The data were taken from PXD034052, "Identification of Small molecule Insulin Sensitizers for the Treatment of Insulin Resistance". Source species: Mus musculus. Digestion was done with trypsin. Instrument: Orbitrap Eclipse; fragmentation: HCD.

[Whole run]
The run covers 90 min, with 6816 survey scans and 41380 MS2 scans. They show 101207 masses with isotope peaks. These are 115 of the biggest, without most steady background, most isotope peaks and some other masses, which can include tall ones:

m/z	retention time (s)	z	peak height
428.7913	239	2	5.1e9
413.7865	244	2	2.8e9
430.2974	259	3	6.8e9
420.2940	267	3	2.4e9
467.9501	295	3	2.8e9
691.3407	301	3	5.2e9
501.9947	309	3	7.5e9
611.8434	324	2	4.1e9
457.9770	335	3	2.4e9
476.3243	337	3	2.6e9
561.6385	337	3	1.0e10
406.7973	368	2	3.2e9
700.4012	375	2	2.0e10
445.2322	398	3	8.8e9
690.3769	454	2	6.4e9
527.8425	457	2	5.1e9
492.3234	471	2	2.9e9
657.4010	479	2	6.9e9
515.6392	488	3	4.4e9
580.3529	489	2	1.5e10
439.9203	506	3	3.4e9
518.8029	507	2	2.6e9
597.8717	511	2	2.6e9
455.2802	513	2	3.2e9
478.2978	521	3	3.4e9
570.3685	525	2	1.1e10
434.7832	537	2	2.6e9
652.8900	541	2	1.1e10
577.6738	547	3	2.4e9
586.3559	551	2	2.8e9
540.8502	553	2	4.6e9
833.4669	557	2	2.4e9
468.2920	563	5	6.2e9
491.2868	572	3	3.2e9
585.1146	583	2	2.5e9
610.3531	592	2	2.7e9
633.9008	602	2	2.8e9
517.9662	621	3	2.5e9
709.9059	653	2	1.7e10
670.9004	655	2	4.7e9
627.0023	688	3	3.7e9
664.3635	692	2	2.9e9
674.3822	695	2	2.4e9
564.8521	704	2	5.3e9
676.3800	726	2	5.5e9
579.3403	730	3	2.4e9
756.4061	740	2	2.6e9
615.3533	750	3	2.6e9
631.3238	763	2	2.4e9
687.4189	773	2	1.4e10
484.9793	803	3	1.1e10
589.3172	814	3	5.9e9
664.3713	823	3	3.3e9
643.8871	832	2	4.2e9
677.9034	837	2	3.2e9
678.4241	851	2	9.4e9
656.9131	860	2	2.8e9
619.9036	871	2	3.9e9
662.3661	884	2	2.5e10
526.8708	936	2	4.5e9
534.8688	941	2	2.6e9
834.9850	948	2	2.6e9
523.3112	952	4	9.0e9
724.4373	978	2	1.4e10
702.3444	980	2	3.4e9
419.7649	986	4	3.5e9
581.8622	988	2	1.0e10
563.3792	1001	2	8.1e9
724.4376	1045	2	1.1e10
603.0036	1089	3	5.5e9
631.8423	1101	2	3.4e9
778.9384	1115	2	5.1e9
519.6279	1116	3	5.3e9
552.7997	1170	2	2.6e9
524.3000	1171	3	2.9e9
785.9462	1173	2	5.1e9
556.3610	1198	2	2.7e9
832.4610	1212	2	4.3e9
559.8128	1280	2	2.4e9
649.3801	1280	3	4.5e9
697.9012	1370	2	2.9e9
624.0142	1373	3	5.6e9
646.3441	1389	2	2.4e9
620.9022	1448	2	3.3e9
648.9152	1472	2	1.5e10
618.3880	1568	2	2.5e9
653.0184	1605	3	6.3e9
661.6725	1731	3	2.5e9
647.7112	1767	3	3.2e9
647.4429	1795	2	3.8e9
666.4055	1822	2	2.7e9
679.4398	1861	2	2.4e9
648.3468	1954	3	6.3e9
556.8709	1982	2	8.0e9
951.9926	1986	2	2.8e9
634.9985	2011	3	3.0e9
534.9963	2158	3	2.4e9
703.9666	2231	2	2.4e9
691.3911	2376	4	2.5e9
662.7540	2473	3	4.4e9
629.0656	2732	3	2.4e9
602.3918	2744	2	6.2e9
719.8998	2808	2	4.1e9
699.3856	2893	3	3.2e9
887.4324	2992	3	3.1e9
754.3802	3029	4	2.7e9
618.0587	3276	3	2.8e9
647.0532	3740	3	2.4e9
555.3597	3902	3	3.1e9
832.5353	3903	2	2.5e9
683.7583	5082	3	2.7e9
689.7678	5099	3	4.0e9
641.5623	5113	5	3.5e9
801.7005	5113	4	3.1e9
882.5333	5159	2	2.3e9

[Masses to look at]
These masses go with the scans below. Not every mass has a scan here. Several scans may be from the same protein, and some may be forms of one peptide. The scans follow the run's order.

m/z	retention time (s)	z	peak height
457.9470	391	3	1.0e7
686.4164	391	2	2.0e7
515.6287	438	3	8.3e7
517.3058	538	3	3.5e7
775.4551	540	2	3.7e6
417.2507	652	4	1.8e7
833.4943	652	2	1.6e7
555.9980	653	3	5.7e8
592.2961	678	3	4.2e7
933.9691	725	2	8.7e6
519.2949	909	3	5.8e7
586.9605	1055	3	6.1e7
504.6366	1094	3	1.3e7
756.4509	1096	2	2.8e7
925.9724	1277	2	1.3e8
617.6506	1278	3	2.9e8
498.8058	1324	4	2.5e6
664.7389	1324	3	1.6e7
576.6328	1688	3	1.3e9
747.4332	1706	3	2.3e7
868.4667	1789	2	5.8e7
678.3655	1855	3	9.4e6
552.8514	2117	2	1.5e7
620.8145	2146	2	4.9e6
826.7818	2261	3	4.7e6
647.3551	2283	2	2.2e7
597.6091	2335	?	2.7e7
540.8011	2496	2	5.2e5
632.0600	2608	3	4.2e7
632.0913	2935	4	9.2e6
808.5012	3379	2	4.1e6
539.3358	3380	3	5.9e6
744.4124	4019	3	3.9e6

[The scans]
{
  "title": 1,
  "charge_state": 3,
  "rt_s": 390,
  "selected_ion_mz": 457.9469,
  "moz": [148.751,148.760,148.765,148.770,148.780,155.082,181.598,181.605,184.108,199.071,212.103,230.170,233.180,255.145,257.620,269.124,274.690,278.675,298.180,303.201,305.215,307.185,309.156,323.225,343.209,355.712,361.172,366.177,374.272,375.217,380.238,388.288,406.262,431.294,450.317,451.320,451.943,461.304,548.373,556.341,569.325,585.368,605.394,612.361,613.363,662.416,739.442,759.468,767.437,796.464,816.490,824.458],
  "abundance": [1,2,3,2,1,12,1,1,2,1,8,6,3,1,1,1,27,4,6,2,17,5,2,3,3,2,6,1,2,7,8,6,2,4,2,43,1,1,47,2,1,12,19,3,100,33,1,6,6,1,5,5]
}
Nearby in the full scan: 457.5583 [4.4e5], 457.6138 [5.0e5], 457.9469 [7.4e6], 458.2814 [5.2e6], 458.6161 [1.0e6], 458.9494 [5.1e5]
Rank 1: (tmtpro)-PGPGPGGPK(tmtpro)
P(correct): 85%
Fragment ions: 155.082 (internal GP) | 212.103 (internal GPG) | 269.124 (internal GPGG) | 274.690 (y2^2+) | 303.201 (y3^2+) | 305.215 (intact tag) | 309.156 (internal GPGP) | 366.177 (internal PGPGG) | 374.272 (a1) | 380.238 (y5^2+) | 431.294 (a2) | 451.320 (y1) | 451.943 (precursor-18^3+) | 548.373 (y2) | 556.341 (b3) | 585.368 (a4) | 605.394 (y3) | 613.363 (b4) | 662.416 (y4) | 739.442 (a6) | 759.468 (y5) | 767.437 (b6) | 796.464 (a7) | 816.490 (y6) | 824.458 (b7)

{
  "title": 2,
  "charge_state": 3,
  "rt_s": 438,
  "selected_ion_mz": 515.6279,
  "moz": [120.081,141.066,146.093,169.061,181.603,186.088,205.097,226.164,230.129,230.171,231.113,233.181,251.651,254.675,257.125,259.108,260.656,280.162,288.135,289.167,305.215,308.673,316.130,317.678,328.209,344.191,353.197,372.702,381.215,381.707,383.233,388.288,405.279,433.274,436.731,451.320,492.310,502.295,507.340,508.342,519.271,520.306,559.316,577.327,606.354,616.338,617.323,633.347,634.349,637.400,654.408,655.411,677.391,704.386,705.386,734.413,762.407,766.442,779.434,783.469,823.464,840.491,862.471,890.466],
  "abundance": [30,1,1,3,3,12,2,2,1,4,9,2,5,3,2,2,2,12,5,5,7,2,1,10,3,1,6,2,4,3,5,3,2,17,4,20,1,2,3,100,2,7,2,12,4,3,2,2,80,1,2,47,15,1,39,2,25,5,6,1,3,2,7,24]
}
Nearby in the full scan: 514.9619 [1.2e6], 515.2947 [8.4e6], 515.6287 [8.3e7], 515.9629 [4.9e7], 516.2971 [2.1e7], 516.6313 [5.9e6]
Rank 1: (tmtpro)-QSGGAGQFGK(tmtpro)
P(correct): 99%
From: Elongation factor G, mitochondrial (Gfm1, Q8K0D5)
Fragment ions: 120.081 (imm. F) | 186.088 (internal GQ) | 205.097 (internal FG) | 226.164 (y1^2+) | 254.675 (y2^2+) | 257.125 (internal AGQ) | 305.215 (intact tag) | 328.209 (y3^2+) | 405.279 (a1) | 433.274 (b1) | 451.320 (y1) | 492.310 (a2) | 502.295 (b2-18) | 508.342 (y2) | 520.306 (b2) | 559.316 (b3-18) | 577.327 (b3) | 606.354 (a4) | 616.338 (b4-18) | 617.323 (b4-17) | 634.349 (b4) | 637.400 (y3-18) | 655.411 (y3) | 677.391 (a5) | 705.386 (b5) | 734.413 (a6) | 762.407 (b6) | 766.442 (y4-17) | 783.469 (y4) | 823.464 (y5-17) | 840.491 (y5) | 862.471 (a7) | 890.466 (b7)

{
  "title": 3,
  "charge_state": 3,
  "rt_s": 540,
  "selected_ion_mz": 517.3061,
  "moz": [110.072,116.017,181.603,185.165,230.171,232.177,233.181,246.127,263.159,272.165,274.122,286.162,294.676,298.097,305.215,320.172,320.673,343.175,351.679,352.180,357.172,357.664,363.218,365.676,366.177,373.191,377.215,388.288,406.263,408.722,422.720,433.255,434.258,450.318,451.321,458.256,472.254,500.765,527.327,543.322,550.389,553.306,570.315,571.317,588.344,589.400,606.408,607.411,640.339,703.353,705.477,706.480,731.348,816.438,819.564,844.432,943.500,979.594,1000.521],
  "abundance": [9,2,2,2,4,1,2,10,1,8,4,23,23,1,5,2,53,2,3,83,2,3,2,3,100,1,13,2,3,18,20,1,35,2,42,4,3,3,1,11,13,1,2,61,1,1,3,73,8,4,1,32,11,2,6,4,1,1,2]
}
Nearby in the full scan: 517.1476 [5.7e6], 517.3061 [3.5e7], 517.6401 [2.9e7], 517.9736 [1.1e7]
Rank 1: (tmtpro)-EHC(cam)LVGVK(tmtpro)
P(correct): 99%
From: N(6)-adenosine-methyltransferase catalytic subunit METTL3 (Mettl3, Q8C3P7)
Fragment ions: 110.072 (imm. H) | 246.127 (internal C(cam)L-28) | 274.122 (internal C(cam)L) | 286.162 (b2^2+) | 298.097 (internal HC(cam)) | 305.215 (intact tag) | 357.172 (b3-18^2+) | 366.177 (b3^2+) | 373.191 (internal C(cam)LV) | 406.263 (a1) | 422.720 (b4^2+) | 434.258 (b1) | 451.321 (y1) | 472.254 (b5^2+) | 500.765 (b6^2+) | 543.322 (a2) | 550.389 (y2) | 553.306 (b2-18) | 571.317 (b2) | 589.400 (y3-18) | 607.411 (y3) | 703.353 (a3) | 706.480 (y4) | 731.348 (b3) | 816.438 (a4) | 819.564 (y5) | 844.432 (b4) | 943.500 (b5) | 979.594 (y6) | 1000.521 (b6)

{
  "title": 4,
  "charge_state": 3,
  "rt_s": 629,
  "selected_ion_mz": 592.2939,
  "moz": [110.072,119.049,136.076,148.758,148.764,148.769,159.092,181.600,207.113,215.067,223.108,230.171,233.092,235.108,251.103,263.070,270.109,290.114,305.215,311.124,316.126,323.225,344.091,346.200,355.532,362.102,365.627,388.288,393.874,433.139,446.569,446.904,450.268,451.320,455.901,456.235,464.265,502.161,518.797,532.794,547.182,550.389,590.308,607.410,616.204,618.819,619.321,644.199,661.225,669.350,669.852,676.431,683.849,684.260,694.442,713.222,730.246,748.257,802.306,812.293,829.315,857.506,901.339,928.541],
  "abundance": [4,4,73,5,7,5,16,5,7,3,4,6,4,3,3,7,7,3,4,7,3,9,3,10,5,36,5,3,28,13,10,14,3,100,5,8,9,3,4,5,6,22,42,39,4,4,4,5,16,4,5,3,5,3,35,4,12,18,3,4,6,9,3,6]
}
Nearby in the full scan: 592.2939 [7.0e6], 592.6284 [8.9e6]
Rank 1: (ac)-GDM(ox)ANNSVAYSGVK(tmtpro)
P(correct): 99%
From: Plasma membrane calcium-transporting ATPase 1 (Atp2b1, G5E829)
Fragment ions: 136.076 (imm. Y) | 207.113 (internal AY-28) | 215.067 (b2) | 223.108 (internal YS-28) | 233.092 (internal YS-18) | 235.108 (internal AY) | 251.103 (internal YS) | 263.070 (internal DM(ox)) | 305.215 (intact tag) | 316.126 (internal NNS) | 344.091 (b3-18) | 362.102 (b3) | 433.139 (b4) | 451.320 (y1) | 547.182 (b5) | 550.389 (y2) | 607.410 (y3) | 644.199 (b6-17) | 661.225 (b6) | 676.431 (y4-18) | 684.260 (b7-64) | 694.442 (y4) | 730.246 (b7-18) | 748.257 (b7) | 829.315 (b8-18) | 857.506 (y5) | 901.339 (b9-17) | 928.541 (y6)

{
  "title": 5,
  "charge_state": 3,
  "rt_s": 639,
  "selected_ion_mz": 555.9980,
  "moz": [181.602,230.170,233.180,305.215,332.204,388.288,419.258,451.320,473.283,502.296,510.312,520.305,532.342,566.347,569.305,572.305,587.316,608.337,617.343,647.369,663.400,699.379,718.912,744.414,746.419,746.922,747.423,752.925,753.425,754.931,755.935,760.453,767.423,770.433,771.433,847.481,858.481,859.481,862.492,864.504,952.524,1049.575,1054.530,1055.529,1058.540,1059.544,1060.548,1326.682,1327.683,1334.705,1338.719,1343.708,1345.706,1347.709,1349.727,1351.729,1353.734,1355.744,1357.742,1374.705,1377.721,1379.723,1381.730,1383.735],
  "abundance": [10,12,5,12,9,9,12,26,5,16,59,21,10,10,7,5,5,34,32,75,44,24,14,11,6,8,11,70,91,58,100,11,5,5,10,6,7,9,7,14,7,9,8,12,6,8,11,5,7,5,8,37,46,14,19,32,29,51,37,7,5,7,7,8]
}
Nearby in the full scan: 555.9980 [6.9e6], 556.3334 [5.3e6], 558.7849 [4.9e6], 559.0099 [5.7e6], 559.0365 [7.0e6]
Rank 1: (tmtpro)-NLDISRPDK(tmtpro)
P(correct): 99%
From: Dolichyl-diphosphooligosaccharide--protein glycosyltransferase subunit STT3A (Stt3a, P46978)
Fragment ions: 305.215 (intact tag) | 332.204 (y3^2+) | 419.258 (b1) | 451.320 (y1) | 502.296 (b6^2+) | 510.312 (y6^2+) | 532.342 (b2) | 566.347 (y2) | 608.337 (b8^2+) | 647.369 (b3) | 663.400 (y3) | 760.453 (b4) | 847.481 (b5)

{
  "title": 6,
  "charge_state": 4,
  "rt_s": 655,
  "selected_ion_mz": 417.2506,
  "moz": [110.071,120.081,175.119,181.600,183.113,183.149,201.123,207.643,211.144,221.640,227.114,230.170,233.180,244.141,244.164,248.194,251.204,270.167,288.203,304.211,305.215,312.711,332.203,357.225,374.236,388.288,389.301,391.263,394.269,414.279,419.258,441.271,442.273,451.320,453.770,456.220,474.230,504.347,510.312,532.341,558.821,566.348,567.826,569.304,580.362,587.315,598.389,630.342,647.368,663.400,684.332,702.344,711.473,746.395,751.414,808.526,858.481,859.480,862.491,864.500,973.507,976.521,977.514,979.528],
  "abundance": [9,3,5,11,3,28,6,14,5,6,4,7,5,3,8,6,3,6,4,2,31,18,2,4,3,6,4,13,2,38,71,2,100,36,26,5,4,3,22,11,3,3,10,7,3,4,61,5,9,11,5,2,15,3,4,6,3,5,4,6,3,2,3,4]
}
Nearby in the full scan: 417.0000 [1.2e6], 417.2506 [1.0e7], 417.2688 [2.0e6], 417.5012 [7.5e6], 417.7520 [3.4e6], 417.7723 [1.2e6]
The same neutral mass as scan 5, in a different charge state and at about the same time. Recurring here: scan 5's b1, b2, b3, y1, y2, y3, y3^2+ and y6^2+.
Rank 1: (tmtpro)-NLDISRPDK(tmtpro)
P(correct): 99%
From: Dolichyl-diphosphooligosaccharide--protein glycosyltransferase subunit STT3A (Stt3a, P46978)
Fragment ions: 305.215 (intact tag) | 332.203 (y3^2+) | 357.225 (internal ISR) | 391.263 (a1) | 419.258 (b1) | 451.320 (y1) | 453.770 (y5^2+) | 456.220 (internal SRPD) | 504.347 (a2) | 510.312 (y6^2+) | 532.341 (b2) | 558.821 (y7-18^2+) | 566.348 (y2) | 567.826 (y7^2+) | 630.342 (b3-17) | 647.368 (b3) | 663.400 (y3)

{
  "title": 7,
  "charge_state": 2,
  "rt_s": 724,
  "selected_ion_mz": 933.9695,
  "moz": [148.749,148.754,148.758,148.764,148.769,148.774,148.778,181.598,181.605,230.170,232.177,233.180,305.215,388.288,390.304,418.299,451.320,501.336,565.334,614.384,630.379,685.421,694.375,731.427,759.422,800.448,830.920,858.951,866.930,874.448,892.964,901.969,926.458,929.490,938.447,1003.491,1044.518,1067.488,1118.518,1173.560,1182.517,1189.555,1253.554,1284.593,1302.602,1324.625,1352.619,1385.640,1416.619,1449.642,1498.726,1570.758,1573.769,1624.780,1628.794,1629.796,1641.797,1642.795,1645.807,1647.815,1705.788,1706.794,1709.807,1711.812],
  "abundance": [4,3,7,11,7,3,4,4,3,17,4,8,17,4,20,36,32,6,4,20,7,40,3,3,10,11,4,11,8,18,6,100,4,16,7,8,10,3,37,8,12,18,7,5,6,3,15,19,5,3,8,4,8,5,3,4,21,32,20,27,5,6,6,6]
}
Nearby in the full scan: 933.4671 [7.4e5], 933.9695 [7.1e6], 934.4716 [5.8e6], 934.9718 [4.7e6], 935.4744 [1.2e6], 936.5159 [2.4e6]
Rank 1: (tmtpro)-LM(ox)EEDEDAYK(tmtpro)
P(correct): 99%
From: Large ribosomal subunit protein uL18 (Rpl5, P47962)
Fragment ions: 305.215 (intact tag) | 390.304 (a1) | 418.299 (b1) | 451.320 (y1) | 501.336 (b2-64) | 565.334 (b2) | 614.384 (y2) | 630.379 (b3-64) | 685.421 (y3) | 694.375 (b3) | 759.422 (b4-64) | 800.448 (y4) | 874.448 (b5-64) | 901.969 (precursor-64^2+) | 929.490 (y5) | 938.447 (b5) | 1003.491 (b6-64) | 1044.518 (y6) | 1067.488 (b6) | 1118.518 (b7-64) | 1173.560 (y7) | 1182.517 (b7) | 1189.555 (b8-64) | 1253.554 (b8) | 1284.593 (y8-18) | 1302.602 (y8) | 1352.619 (b9-64) | 1385.640 (y9-64) | 1416.619 (b9) | 1449.642 (y9)

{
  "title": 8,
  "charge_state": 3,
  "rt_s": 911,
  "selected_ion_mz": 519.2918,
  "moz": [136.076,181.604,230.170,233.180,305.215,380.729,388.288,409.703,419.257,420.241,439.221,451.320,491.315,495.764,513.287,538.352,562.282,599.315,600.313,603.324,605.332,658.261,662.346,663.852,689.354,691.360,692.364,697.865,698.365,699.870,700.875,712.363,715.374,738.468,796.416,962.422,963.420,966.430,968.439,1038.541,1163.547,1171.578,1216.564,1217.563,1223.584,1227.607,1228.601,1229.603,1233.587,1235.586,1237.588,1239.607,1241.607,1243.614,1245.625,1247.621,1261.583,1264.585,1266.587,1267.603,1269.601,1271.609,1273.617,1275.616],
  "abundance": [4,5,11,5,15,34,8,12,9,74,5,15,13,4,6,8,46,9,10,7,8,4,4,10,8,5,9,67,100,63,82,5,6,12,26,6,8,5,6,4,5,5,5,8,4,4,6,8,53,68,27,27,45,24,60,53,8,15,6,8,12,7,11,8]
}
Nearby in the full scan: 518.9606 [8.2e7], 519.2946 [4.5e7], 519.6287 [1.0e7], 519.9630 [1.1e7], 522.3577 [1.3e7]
Rank 1: (tmtpro)-NVYDSISK(tmtpro) + a sodium ion in place of a proton (+21.982 Da) (site open)
P(correct): 40%
From: Plasma membrane calcium-transporting ATPase 1 (Atp2b1, G5E829) (or a close relative), if the peptide is right
Fragment ions: 136.076 (imm. Y) | 305.215 (intact tag) | 419.257 (b1) | 451.320 (y1) | 513.287 (precursor-18^3+) | 538.352 (y2) | 738.468 (y4) | 1038.541 (y6)

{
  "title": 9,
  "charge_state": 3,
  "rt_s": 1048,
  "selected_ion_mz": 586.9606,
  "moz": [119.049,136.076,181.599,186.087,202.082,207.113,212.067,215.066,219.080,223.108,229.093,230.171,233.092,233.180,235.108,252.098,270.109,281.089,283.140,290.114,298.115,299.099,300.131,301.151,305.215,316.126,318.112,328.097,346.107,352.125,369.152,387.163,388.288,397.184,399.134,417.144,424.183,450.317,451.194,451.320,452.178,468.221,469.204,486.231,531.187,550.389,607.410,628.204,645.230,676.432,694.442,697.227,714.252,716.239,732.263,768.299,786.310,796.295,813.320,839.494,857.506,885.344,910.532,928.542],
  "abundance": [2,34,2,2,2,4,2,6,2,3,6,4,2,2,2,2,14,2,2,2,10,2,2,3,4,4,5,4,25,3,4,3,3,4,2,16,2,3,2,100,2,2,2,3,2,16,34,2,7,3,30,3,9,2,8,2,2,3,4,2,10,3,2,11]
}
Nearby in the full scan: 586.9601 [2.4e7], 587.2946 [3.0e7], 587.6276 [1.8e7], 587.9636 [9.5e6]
Against scan 4, the neutral mass is about 16.00 Da lighter. Shared peaks include scan 4's b2, y1, y2, y3, y4, y5 and y6. Moved by the same mass: that scan's b3 to 346.107, b4 to 417.144, b5 to 531.187, b6 to 645.230, b7 to 732.263.
Rank 1: (ac)-GDMANNSVAYSGVK(tmtpro)
P(correct): 99%
From: Plasma membrane calcium-transporting ATPase 1 (Atp2b1, G5E829)
Fragment ions: 136.076 (imm. Y) | 186.087 (internal AN) | 202.082 (internal NS) | 207.113 (internal AY-28) | 215.066 (b2) | 229.093 (internal NN) | 235.108 (internal AY) | 283.140 (internal NSV-18) | 298.115 (internal NNS-18) | 300.131 (internal ANN) | 301.151 (internal NSV) | 305.215 (intact tag) | 316.126 (internal NNS) | 318.112 (a3) | 328.097 (b3-18) | 346.107 (b3) | 387.163 (internal ANNS) | 399.134 (b4-18) | 417.144 (b4) | 451.320 (y1) | 531.187 (b5) | 550.389 (y2) | 607.410 (y3) | 628.204 (b6-17) | 645.230 (b6) | 676.432 (y4-18) | 694.442 (y4) | 714.252 (b7-18) | 732.263 (b7) | 813.320 (b8-18) | 839.494 (y5-18) | 857.506 (y5) | 885.344 (b9-17) | 910.532 (y6-18) | 928.542 (y6)

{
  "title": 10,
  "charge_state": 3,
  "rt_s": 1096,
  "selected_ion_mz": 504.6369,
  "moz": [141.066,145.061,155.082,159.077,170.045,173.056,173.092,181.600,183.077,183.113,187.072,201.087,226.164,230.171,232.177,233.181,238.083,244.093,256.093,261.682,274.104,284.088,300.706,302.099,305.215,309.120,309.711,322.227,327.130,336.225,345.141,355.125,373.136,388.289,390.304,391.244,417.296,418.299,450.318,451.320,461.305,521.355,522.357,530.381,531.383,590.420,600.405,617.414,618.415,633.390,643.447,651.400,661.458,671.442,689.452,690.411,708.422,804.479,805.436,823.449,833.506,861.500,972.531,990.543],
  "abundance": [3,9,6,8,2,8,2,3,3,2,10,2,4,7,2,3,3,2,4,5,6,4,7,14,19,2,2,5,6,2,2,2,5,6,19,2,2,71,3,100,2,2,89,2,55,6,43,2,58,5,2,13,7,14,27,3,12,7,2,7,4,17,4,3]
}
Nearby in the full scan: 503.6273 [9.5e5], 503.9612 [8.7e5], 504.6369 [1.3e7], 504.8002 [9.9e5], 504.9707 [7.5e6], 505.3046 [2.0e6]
Rank 1: (tmtpro)-ILSAN(deam)GEAK(tmtpro)
P(correct): 99%
From: Plasma membrane calcium-transporting ATPase 1 (Atp2b1, G5E829)
Fragment ions: 141.066 (internal SA-18) | 145.061 (internal N(deam)G-28) | 159.077 (internal SA) | 173.056 (internal N(deam)G) | 173.092 (internal EA-28) | 183.077 (internal EA-18) | 187.072 (internal AN(deam)) | 201.087 (internal EA) | 226.164 (y1^2+) | 244.093 (internal AN(deam)G) | 256.093 (internal SAN(deam)-18) | 261.682 (y2^2+) | 274.104 (internal SAN(deam)) | 284.088 (internal N(deam)GE-18) | 302.099 (internal N(deam)GE) | 305.215 (intact tag) | 373.136 (internal AN(deam)GE) | 390.304 (a1) | 418.299 (b1) | 451.320 (y1) | 522.357 (y2) | 531.383 (b2) | 590.420 (a3) | 600.405 (b3-18) | 618.415 (b3) | 633.390 (y3-18) | 651.400 (y3) | 661.458 (a4) | 671.442 (b4-18) | 689.452 (b4) | 690.411 (y4-18) | 708.422 (y4) | 804.479 (b5) | 805.436 (y5-18) | 823.449 (y5) | 833.506 (a6) | 861.500 (b6) | 972.531 (b7-18) | 990.543 (b7)

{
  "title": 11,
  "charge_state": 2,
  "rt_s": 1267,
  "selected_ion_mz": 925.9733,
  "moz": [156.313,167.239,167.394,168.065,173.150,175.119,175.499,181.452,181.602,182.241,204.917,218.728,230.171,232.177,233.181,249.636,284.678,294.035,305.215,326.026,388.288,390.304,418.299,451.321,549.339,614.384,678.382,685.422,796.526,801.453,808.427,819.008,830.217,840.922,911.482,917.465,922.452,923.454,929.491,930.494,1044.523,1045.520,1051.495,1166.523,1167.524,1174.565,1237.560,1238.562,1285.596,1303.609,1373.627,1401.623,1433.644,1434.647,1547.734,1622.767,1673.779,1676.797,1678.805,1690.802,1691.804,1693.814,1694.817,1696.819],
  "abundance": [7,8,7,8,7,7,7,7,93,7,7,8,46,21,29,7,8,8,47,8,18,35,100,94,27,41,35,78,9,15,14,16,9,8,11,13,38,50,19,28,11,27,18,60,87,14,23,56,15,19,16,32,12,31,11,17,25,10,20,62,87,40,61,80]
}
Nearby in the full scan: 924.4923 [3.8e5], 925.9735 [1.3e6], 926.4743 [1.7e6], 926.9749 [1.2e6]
Relative to scan 7, the neutral mass is about 15.99 Da lighter. The peaks in common include that scan's b1, y1, y2, y3, y5 and y6. Moved by the same mass: that scan's b2 to 549.339, b3 to 678.382, b5 to 922.452, b6 to 1051.495, b7 to 1166.523.
Rank 1: (tmtpro)-LMEEDEDAYK(tmtpro)
P(correct): 99%
From: Large ribosomal subunit protein uL18 (Rpl5, P47962)
Fragment ions: 305.215 (intact tag) | 390.304 (a1) | 418.299 (b1) | 451.321 (y1) | 549.339 (b2) | 614.384 (y2) | 678.382 (b3) | 685.422 (y3) | 911.482 (y5-18) | 917.465 (precursor-17^2+) | 922.452 (b5) | 929.491 (y5) | 1044.523 (y6) | 1051.495 (b6) | 1166.523 (b7) | 1237.560 (b8) | 1433.644 (y9)

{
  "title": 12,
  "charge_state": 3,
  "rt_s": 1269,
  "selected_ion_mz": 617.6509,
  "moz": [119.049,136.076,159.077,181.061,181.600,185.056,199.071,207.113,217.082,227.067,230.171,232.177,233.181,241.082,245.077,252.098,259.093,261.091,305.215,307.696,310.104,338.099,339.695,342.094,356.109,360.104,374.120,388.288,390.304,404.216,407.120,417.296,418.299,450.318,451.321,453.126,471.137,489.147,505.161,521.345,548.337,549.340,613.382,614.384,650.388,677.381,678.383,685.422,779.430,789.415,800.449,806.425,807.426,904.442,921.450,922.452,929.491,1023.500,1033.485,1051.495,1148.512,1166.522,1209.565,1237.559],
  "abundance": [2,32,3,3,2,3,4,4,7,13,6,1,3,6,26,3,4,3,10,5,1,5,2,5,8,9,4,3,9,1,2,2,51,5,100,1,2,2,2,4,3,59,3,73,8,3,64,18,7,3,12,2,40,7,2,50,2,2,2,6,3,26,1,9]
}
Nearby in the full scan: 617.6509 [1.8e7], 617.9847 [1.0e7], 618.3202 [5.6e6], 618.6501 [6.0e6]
Same neutral mass as scan 11, in a different charge state and at about the same time. The peaks in common include that scan's b5, b6, b7, b8, y1, y2, y3 and y5.
Rank 1: (tmtpro)-LMEEDEDAYK(tmtpro)
P(correct): 99%
From: Large ribosomal subunit protein uL18 (Rpl5, P47962)
Fragment ions: 136.076 (imm. Y) | 217.082 (internal ED-28) | 227.067 (internal ED-18) | 241.082 (internal EE-18) | 245.077 (internal ED) | 259.093 (internal EE) | 261.091 (internal ME) | 305.215 (intact tag) | 307.696 (y2^2+) | 342.094 (internal DED-18) | 356.109 (internal EED-18) | 360.104 (internal DED) | 374.120 (internal EED) | 390.304 (a1) | 418.299 (b1) | 451.321 (y1) | 489.147 (internal EDED) | 505.161 (internal MEED) | 521.345 (a2) | 549.340 (b2) | 614.384 (y2) | 650.388 (a3) | 678.383 (b3) | 685.422 (y3) | 779.430 (a4) | 789.415 (b4-18) | 800.449 (y4) | 807.426 (b4) | 904.442 (b5-18) | 922.452 (b5) | 929.491 (y5) | 1023.500 (a6) | 1033.485 (b6-18) | 1051.495 (b6) | 1148.512 (b7-18) | 1166.522 (b7) | 1209.565 (a8) | 1237.559 (b8)

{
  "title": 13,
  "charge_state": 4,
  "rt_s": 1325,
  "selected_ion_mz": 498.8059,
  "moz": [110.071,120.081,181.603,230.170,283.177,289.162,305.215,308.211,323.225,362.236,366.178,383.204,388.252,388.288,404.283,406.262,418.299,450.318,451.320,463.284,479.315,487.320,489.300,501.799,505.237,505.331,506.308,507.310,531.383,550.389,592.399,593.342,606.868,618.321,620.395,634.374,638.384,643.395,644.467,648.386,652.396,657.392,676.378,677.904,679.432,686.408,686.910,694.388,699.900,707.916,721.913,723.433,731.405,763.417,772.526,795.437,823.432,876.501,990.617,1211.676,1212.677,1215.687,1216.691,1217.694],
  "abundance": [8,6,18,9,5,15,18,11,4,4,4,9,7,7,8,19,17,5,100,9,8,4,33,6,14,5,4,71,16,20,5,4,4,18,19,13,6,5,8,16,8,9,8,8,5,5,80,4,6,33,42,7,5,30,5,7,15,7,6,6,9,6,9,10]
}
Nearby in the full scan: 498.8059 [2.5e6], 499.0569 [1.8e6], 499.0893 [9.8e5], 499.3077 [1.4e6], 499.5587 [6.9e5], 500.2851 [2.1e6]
Rank 1: (tmtpro)-TTLPERPLTEVK(tmtpro)
P(correct): 99%
From: Serine/threonine-protein phosphatase 1 regulatory subunit 10 (Ppp1r10, Q80W00)
Fragment ions: 305.215 (intact tag) | 383.204 (internal PER) | 406.262 (b1) | 451.320 (y1) | 479.315 (a2) | 489.300 (b2-18) | 501.799 (b6^2+) | 507.310 (b2) | 550.389 (y2) | 592.399 (a3) | 593.342 (internal PERPL) | 606.868 (b8^2+) | 620.395 (b3) | 638.384 (y8^2+) | 648.386 (b9-18^2+) | 657.392 (b9^2+) | 677.904 (y9-18^2+) | 679.432 (y3) | 686.910 (y9^2+) | 694.388 (internal PERPLT) | 721.913 (b10^2+) | 990.617 (y6)

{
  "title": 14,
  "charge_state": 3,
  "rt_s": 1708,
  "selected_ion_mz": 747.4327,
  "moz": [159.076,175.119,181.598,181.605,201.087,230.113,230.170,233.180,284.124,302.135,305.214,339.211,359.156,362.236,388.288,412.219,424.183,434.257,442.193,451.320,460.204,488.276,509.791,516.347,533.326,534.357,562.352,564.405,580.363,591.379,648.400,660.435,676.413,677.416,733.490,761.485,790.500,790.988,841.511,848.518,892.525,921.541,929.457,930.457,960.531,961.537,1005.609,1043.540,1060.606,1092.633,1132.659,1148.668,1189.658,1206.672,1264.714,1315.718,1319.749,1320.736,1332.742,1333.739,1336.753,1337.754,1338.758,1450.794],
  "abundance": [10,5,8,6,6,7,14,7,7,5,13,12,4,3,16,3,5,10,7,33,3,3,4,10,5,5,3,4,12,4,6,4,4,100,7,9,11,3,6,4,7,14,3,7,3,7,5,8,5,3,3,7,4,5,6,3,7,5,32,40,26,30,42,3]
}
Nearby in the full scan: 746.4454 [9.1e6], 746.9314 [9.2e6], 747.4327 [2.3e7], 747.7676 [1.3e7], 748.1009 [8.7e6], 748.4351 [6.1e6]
Rank 1: SAAETVTK(tmtpro)GGIMLPEK(tmtpro)
P(correct): 99%
From: 10 kDa heat shock protein, mitochondrial (Hspe1, Q64433)
Fragment ions: 159.076 (b2) | 230.113 (b3) | 284.124 (internal AET-18) | 302.135 (internal AET) | 305.214 (intact tag) | 339.211 (y3^2+) | 359.156 (b4) | 442.193 (b5-18) | 451.320 (y1) | 460.204 (b5) | 562.352 (y2-18) | 580.363 (y2) | 591.379 (internal TK(tmtpro)G) | 648.400 (internal TK(tmtpro)GG) | 660.435 (internal K(tmtpro)GGI) | 677.416 (y3) | 790.500 (y4) | 790.988 (y9^2+) | 841.511 (y10^2+) | 921.541 (y5) | 1148.668 (y8) | 1206.672 (b10) | 1319.749 (b11) | 1450.794 (b12)

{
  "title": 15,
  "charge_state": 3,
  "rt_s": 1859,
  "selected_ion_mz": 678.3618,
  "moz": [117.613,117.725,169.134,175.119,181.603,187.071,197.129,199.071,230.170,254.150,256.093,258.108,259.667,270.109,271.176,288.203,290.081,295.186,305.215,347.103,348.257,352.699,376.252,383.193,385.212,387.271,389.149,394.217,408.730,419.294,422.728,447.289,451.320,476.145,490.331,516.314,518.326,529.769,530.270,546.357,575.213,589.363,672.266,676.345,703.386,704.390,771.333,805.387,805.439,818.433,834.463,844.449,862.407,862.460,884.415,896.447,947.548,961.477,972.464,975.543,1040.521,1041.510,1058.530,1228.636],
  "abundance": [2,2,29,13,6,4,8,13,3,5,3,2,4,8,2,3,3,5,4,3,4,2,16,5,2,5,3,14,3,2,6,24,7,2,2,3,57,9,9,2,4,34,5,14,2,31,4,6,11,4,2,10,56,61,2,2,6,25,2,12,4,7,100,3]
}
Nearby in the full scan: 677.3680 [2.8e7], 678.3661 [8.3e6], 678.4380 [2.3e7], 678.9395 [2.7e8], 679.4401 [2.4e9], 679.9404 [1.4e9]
Rank 1: (tmtpro)-AAAADTGLPVGEC(cam)EVLR
P(correct): 99%
From: Separin (Espl1, P60330)
Fragment ions: 169.134 (internal PV-28) | 175.119 (y1) | 187.071 (internal AD) | 197.129 (internal PV) | 254.150 (internal PVG) | 258.108 (internal AAD) | 271.176 (y2-17) | 288.203 (y2) | 290.081 (internal EC(cam)) | 305.215 (intact tag) | 347.103 (internal GEC(cam)) | 348.257 (a1) | 376.252 (b1) | 383.193 (internal PVGE) | 387.271 (y3) | 389.149 (internal C(cam)EV) | 419.294 (a2) | 447.289 (b2) | 476.145 (internal GEC(cam)E) | 490.331 (a3) | 516.314 (y4) | 518.326 (b3) | 529.769 (y9^2+) | 530.270 (y9^2+ M+1) | 589.363 (b4) | 672.266 (internal PVGEC(cam)E) | 676.345 (y5) | 704.390 (b5) | 805.387 (y6) | 805.439 (b6) | 834.463 (a7) | 844.449 (b7-18) | 862.407 (y7) | 862.460 (b7) | 947.548 (a8) | 961.477 (y8) | 975.543 (b8) | 1040.521 (y9-18) | 1041.510 (y9-17) | 1058.530 (y9) | 1228.636 (y11)

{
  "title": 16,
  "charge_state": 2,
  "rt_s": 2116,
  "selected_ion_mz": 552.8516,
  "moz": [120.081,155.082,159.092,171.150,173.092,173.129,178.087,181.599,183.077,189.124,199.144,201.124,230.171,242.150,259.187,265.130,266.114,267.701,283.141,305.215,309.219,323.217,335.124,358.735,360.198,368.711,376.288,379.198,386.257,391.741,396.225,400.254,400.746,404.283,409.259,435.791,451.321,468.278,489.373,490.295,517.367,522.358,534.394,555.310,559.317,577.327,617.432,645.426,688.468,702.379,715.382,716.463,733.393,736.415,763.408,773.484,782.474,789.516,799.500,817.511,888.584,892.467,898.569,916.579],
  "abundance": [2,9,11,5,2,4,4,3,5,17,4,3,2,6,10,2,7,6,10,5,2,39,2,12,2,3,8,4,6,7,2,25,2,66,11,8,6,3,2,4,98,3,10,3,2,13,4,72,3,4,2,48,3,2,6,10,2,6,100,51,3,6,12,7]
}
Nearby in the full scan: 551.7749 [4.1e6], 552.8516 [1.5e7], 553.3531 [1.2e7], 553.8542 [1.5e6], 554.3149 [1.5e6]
Rank 1: (tmtpro)-VLQATVVA
P(correct): 99%
From: 10 kDa heat shock protein, mitochondrial (Hspe1, Q64433)
Fragment ions: 155.082 (internal AT-18) | 171.150 (internal VV-28) | 173.092 (internal AT) | 173.129 (internal TV-28) | 189.124 (y2) | 199.144 (internal VV) | 201.124 (internal TV) | 242.150 (internal LQ) | 305.215 (intact tag) | 376.288 (a1) | 404.283 (b1) | 489.373 (a2) | 517.367 (b2) | 617.432 (a3) | 645.426 (b3) | 688.468 (a4) | 716.463 (b4) | 789.516 (a5) | 799.500 (b5-18) | 817.511 (b5) | 888.584 (a6) | 898.569 (b6-18) | 916.579 (b6)

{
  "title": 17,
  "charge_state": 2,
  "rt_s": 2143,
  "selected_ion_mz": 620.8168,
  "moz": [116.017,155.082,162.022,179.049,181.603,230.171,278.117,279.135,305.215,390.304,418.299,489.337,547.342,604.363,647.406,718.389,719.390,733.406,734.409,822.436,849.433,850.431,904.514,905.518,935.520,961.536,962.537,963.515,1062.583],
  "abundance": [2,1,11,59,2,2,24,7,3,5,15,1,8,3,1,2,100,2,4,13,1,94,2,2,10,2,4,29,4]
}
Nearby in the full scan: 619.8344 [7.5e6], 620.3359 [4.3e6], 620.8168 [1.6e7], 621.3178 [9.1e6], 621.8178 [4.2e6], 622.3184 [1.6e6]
Rank 1: (tmtpro)-IEGDMIVC(cam)
P(correct): 99%
From: Large ribosomal subunit protein uL18 (Rpl5, P47962)
Fragment ions: 179.049 (y1) | 278.117 (y2) | 305.215 (intact tag) | 390.304 (a1) | 418.299 (b1) | 547.342 (b2) | 604.363 (b3) | 719.390 (b4) | 822.436 (a5) | 850.431 (b5) | 935.520 (a6) | 963.515 (b6) | 1062.583 (b7)

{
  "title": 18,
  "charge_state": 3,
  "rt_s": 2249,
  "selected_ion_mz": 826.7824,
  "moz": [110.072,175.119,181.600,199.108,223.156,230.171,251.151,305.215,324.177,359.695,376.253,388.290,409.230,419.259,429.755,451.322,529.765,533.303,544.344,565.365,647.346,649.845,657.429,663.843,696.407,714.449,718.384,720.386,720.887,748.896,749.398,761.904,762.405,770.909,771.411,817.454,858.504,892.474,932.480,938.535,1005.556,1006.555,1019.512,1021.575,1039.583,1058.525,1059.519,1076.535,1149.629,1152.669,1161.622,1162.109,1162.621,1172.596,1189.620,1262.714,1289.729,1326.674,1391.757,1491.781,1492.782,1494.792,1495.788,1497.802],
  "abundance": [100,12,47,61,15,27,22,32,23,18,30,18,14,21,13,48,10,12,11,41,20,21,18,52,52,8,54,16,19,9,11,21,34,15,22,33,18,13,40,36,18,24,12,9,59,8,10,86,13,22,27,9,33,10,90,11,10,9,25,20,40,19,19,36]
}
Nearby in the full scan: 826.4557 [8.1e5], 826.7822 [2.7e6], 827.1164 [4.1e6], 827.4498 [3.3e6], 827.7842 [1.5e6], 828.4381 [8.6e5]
Rank 1: (tmtpro)-NNNAVDSGIHLTIEMNK(tmtpro)
P(correct): 99%
From: Plasma membrane calcium-transporting ATPase 1 (Atp2b1, G5E829)
Fragment ions: 110.072 (imm. H) | 223.156 (internal IH-28) | 251.151 (internal IH) | 305.215 (intact tag) | 419.259 (b1) | 451.322 (y1) | 533.303 (b2) | 565.365 (y2) | 647.346 (b3) | 663.843 (b10^2+) | 696.407 (y3) | 718.384 (b4) | 720.386 (b11^2+) | 720.887 (b11^2+ M+1) | 761.904 (b12-18^2+) | 762.405 (b12-18^2+ M+1) | 770.909 (b12^2+) | 771.411 (b12^2+ M+1) | 817.454 (b5) | 932.480 (b6) | 938.535 (y5) | 1019.512 (b7) | 1021.575 (y6-18) | 1039.583 (y6) | 1058.525 (b8-18) | 1076.535 (b8) | 1152.669 (y7) | 1161.622 (a9) | 1162.621 (a9 M+1) | 1172.596 (b9-17) | 1189.620 (b9) | 1289.729 (y8) | 1326.674 (b10)

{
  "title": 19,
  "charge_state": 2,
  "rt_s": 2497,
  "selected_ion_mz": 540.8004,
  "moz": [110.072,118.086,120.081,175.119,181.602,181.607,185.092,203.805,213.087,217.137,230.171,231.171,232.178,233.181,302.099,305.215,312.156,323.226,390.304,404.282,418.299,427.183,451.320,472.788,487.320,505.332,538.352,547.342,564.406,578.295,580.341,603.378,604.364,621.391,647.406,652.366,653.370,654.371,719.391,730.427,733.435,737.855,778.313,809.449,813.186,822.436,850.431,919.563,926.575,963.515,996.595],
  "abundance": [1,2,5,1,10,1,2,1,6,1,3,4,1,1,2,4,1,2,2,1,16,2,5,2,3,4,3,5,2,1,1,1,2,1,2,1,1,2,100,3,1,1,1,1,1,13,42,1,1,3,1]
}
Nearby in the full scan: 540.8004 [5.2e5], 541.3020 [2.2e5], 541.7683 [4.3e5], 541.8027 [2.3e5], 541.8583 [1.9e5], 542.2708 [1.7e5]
Against scan 17, this peptide measures about 160.03 Da lighter. Shared peaks include that scan's b1, b2, b3, b4, b5 and b6. Moved by the same mass: scan 17's y2 to 118.086 (y1 here).
Rank 1: (tmtpro)-IEGDMIV
P(correct): 99%
From: Large ribosomal subunit protein uL18 (Rpl5, P47962)
Fragment ions: 118.086 (y1) | 231.171 (y2) | 302.099 (internal EGD) | 305.215 (intact tag) | 390.304 (a1) | 418.299 (b1) | 547.342 (b2) | 604.364 (b3) | 719.391 (b4) | 822.436 (a5) | 850.431 (b5) | 963.515 (b6)

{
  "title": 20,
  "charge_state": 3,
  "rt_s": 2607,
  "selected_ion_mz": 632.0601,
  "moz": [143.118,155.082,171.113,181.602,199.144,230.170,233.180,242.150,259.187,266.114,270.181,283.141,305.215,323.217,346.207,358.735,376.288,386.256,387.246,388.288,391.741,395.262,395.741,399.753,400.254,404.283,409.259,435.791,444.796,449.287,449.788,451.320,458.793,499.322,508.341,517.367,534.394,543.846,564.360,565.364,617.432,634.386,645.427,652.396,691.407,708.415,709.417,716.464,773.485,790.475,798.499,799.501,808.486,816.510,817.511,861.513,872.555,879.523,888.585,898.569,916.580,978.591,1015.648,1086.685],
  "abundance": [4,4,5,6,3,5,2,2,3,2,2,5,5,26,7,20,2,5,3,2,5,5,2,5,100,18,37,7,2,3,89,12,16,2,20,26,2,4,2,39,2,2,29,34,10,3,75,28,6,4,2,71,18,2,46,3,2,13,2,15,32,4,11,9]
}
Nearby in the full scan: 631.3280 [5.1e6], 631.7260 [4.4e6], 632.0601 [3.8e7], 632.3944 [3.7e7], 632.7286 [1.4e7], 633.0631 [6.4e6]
Relative to scan 16, the neutral mass is about 789.47 Da heavier. The peaks in common include scan 16's b1, b2, b3, b4, b5 and b6. Shifted by that mass: scan 16's y2 to 978.591 (y8 here).
Rank 1: (tmtpro)-VLQATVVAVGSGGK(tmtpro)
P(correct): 99%
From: 10 kDa heat shock protein, mitochondrial (Hspe1, Q64433)
Fragment ions: 143.118 (internal VA-28) | 171.113 (internal VA) | 199.144 (internal VV) | 242.150 (internal LQ) | 270.181 (internal VVA) | 305.215 (intact tag) | 346.207 (y5-18^2+) | 376.288 (a1) | 395.741 (y6-18^2+) | 404.283 (b1) | 451.320 (y1) | 508.341 (y2) | 517.367 (b2) | 565.364 (y3) | 617.432 (a3) | 634.386 (y4-18) | 645.427 (b3) | 652.396 (y4) | 691.407 (y5-18) | 709.417 (y5) | 716.464 (b4) | 790.475 (y6-18) | 799.501 (b5-18) | 808.486 (y6) | 817.511 (b5) | 861.513 (y7-18) | 879.523 (y7) | 888.585 (a6) | 898.569 (b6-18) | 916.580 (b6) | 978.591 (y8) | 1015.648 (b7) | 1086.685 (b8)

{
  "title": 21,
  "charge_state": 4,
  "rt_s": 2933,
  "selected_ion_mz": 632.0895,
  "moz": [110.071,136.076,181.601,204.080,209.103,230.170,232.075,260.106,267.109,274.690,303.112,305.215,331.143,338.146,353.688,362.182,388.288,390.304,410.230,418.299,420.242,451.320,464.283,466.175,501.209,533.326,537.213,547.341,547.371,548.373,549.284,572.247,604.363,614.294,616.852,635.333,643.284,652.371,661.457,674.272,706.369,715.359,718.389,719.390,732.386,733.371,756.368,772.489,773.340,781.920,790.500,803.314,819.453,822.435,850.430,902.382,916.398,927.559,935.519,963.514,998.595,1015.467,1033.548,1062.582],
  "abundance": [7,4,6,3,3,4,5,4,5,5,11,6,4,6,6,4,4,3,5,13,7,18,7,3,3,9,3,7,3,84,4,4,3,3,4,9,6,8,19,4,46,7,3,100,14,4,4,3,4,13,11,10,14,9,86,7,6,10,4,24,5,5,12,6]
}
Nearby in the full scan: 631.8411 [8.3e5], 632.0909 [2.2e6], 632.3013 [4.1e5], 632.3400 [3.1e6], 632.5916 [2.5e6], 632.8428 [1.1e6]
Compared with scan 17, this peptide measures about 1284.71 Da heavier. The peaks in common include that scan's b1, b2, b3, b4, b5, b6 and b7.
Rank 1: (tmtpro)-IEGDMIVC(cam)AAYAHELPK(tmtpro)
P(correct): 99%
From: Large ribosomal subunit protein uL18 (Rpl5, P47962)
Fragment ions: 110.071 (imm. H) | 136.076 (imm. Y) | 204.080 (internal C(cam)A-28) | 209.103 (internal AH) | 232.075 (internal C(cam)A) | 260.106 (internal VC(cam)) | 267.109 (internal HE) | 274.690 (y2^2+) | 303.112 (internal C(cam)AA) | 305.215 (intact tag) | 331.143 (internal VC(cam)A) | 338.146 (internal AHE) | 390.304 (a1) | 418.299 (b1) | 451.320 (y1) | 464.283 (y5^2+) | 466.175 (internal C(cam)AAY) | 501.209 (internal YAHE) | 547.341 (b2) | 548.373 (y2) | 604.363 (b3) | 616.852 (y8^2+) | 652.371 (y9^2+) | 661.457 (y3) | 719.390 (b4) | 732.386 (y10^2+) | 772.489 (y4-18) | 781.920 (y11^2+) | 790.500 (y4) | 822.435 (a5) | 850.430 (b5) | 927.559 (y5) | 935.519 (a6) | 963.514 (b6) | 998.595 (y6) | 1062.582 (b7)

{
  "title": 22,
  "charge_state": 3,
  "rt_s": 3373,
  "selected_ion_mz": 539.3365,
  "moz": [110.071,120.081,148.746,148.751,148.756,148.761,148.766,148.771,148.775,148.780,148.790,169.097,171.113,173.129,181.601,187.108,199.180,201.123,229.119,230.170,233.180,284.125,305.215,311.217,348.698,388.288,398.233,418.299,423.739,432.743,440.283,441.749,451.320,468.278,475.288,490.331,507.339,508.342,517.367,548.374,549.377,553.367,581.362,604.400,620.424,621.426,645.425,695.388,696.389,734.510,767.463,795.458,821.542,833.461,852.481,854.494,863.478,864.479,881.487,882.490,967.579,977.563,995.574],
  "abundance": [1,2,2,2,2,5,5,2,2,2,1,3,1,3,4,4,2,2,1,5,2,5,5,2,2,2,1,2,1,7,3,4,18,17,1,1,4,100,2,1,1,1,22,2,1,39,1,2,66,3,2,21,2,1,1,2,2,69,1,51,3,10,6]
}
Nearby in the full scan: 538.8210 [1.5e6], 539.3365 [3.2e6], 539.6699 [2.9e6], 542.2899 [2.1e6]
Rank 1: (tmtpro)-YLDVSILGK(tmtpro)
P(correct): 99%
From: N(6)-adenosine-methyltransferase catalytic subunit METTL3 (Mettl3, Q8C3P7)
Fragment ions: 169.097 (internal VS-18) | 171.113 (internal LG) | 173.129 (internal SI-28) | 187.108 (internal VS) | 201.123 (internal SI) | 229.119 (internal LD) | 305.215 (intact tag) | 311.217 (y3^2+) | 440.283 (a1) | 451.320 (y1) | 468.278 (b1) | 490.331 (y2-18) | 508.342 (y2) | 553.367 (a2) | 581.362 (b2) | 604.400 (y3-17) | 621.426 (y3) | 696.389 (b3) | 734.510 (y4) | 767.463 (a4) | 795.458 (b4) | 821.542 (y5) | 854.494 (a5) | 864.479 (b5-18) | 882.490 (b5) | 967.579 (a6) | 977.563 (b6-18) | 995.574 (b6)

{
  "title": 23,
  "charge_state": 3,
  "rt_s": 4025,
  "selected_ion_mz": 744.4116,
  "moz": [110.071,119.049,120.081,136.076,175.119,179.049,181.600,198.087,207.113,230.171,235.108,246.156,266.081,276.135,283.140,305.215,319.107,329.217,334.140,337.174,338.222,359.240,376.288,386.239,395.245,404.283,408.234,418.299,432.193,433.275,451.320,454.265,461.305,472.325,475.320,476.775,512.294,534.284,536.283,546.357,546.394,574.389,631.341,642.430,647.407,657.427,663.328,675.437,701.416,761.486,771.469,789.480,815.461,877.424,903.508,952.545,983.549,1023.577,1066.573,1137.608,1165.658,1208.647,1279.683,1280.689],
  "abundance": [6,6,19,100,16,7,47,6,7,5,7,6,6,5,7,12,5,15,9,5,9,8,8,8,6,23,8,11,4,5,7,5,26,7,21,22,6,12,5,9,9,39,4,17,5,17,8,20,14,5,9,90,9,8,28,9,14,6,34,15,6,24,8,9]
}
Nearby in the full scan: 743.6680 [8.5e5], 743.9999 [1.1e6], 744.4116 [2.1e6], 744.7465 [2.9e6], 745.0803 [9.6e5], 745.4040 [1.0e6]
Rank 1: (tmtpro)-VGLTNYAAAYC(cam)TGLLLAR
P(correct): 99%
From: Large ribosomal subunit protein uL18 (Rpl5, P47962)
Fragment ions: 136.076 (imm. Y) | 175.119 (y1) | 207.113 (internal YA-28) | 235.108 (internal YA) | 246.156 (y2) | 305.215 (intact tag) | 319.107 (internal C(cam)TG) | 359.240 (y3) | 376.288 (a1) | 404.283 (b1) | 432.193 (internal C(cam)TGL) | 461.305 (b2) | 472.325 (y4) | 546.394 (a3) | 574.389 (b3) | 631.341 (y12-18^2+) | 642.430 (y6) | 657.427 (b4-18) | 675.437 (b4) | 761.486 (a5) | 771.469 (b5-18) | 789.480 (b5) | 903.508 (y8) | 952.545 (b6) | 1023.577 (b7) | 1066.573 (y9) | 1137.608 (y10) | 1165.658 (b9) | 1208.647 (y11) | 1279.683 (y12) | 1280.689 (y12 M+1)

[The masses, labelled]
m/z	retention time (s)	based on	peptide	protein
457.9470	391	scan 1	(tmtpro)-PGPGPGGPK(tmtpro)	-
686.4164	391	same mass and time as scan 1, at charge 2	(tmtpro)-PGPGPGGPK(tmtpro)	-
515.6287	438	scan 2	(tmtpro)-QSGGAGQFGK(tmtpro)	Gfm1
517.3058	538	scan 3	(tmtpro)-EHC(cam)LVGVK(tmtpro)	Mettl3
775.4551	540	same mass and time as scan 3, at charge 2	(tmtpro)-EHC(cam)LVGVK(tmtpro)	Mettl3
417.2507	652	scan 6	(tmtpro)-NLDISRPDK(tmtpro)	Stt3a
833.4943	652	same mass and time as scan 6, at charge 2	(tmtpro)-NLDISRPDK(tmtpro)	Stt3a
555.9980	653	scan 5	(tmtpro)-NLDISRPDK(tmtpro)	Stt3a
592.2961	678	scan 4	(ac)-GDM(ox)ANNSVAYSGVK(tmtpro)	Atp2b1
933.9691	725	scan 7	(tmtpro)-LM(ox)EEDEDAYK(tmtpro)	Rpl5
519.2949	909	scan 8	(tmtpro)-NVYDSISK(tmtpro) plus a sodium ion in place of a proton (+21.982 Da), site not determined (only a guess)	Atp2b1 (or a close relative), if the peptide is right
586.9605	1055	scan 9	(ac)-GDMANNSVAYSGVK(tmtpro)	Atp2b1
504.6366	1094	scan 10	(tmtpro)-ILSAN(deam)GEAK(tmtpro)	Atp2b1
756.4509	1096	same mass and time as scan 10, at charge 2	(tmtpro)-ILSAN(deam)GEAK(tmtpro)	Atp2b1
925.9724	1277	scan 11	(tmtpro)-LMEEDEDAYK(tmtpro)	Rpl5
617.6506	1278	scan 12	(tmtpro)-LMEEDEDAYK(tmtpro)	Rpl5
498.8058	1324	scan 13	(tmtpro)-TTLPERPLTEVK(tmtpro)	Ppp1r10
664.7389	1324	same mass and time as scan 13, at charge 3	(tmtpro)-TTLPERPLTEVK(tmtpro)	Ppp1r10
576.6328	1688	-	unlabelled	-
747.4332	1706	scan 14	SAAETVTK(tmtpro)GGIMLPEK(tmtpro)	Hspe1
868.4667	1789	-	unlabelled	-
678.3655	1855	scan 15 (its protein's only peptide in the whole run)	(tmtpro)-AAAADTGLPVGEC(cam)EVLR	Espl1 (rests on one peptide)
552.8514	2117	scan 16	(tmtpro)-VLQATVVA	Hspe1
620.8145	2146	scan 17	(tmtpro)-IEGDMIVC(cam)	Rpl5
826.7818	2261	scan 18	(tmtpro)-NNNAVDSGIHLTIEMNK(tmtpro)	Atp2b1
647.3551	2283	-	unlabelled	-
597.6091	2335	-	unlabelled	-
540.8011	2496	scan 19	(tmtpro)-IEGDMIV	Rpl5
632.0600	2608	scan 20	(tmtpro)-VLQATVVAVGSGGK(tmtpro)	Hspe1
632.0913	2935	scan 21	(tmtpro)-IEGDMIVC(cam)AAYAHELPK(tmtpro)	Rpl5
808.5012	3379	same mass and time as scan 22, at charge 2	(tmtpro)-YLDVSILGK(tmtpro)	Mettl3
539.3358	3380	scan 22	(tmtpro)-YLDVSILGK(tmtpro)	Mettl3
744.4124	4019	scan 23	(tmtpro)-VGLTNYAAAYC(cam)TGLLLAR	Rpl5

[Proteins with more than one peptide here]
- Scans 3 and 22: 2 peptides of N(6)-adenosine-methyltransferase catalytic subunit METTL3 (Mettl3, Q8C3P7). These scans cover residues 380-388 and 481-488 of its 580 residues.
- Scans 4, 9, 10 and 18: 3 peptides of Plasma membrane calcium-transporting ATPase 1 (Atp2b1, G5E829). These scans cover residues 2-15, 614-622 and 1186-1202 of its 1220 residues. Scan 8 may belong here too.
- Scans 7, 11, 12, 17, 19, 21 and 23: 5 peptides of Large ribosomal subunit protein uL18 (Rpl5, P47962). These scans cover residues 69-85, 90-107 and 211-220 of its 297 residues.
- Scans 14, 16 and 20: 3 peptides of 10 kDa heat shock protein, mitochondrial (Hspe1, Q64433). These scans cover residues 21-36 and 41-54 of its 102 residues.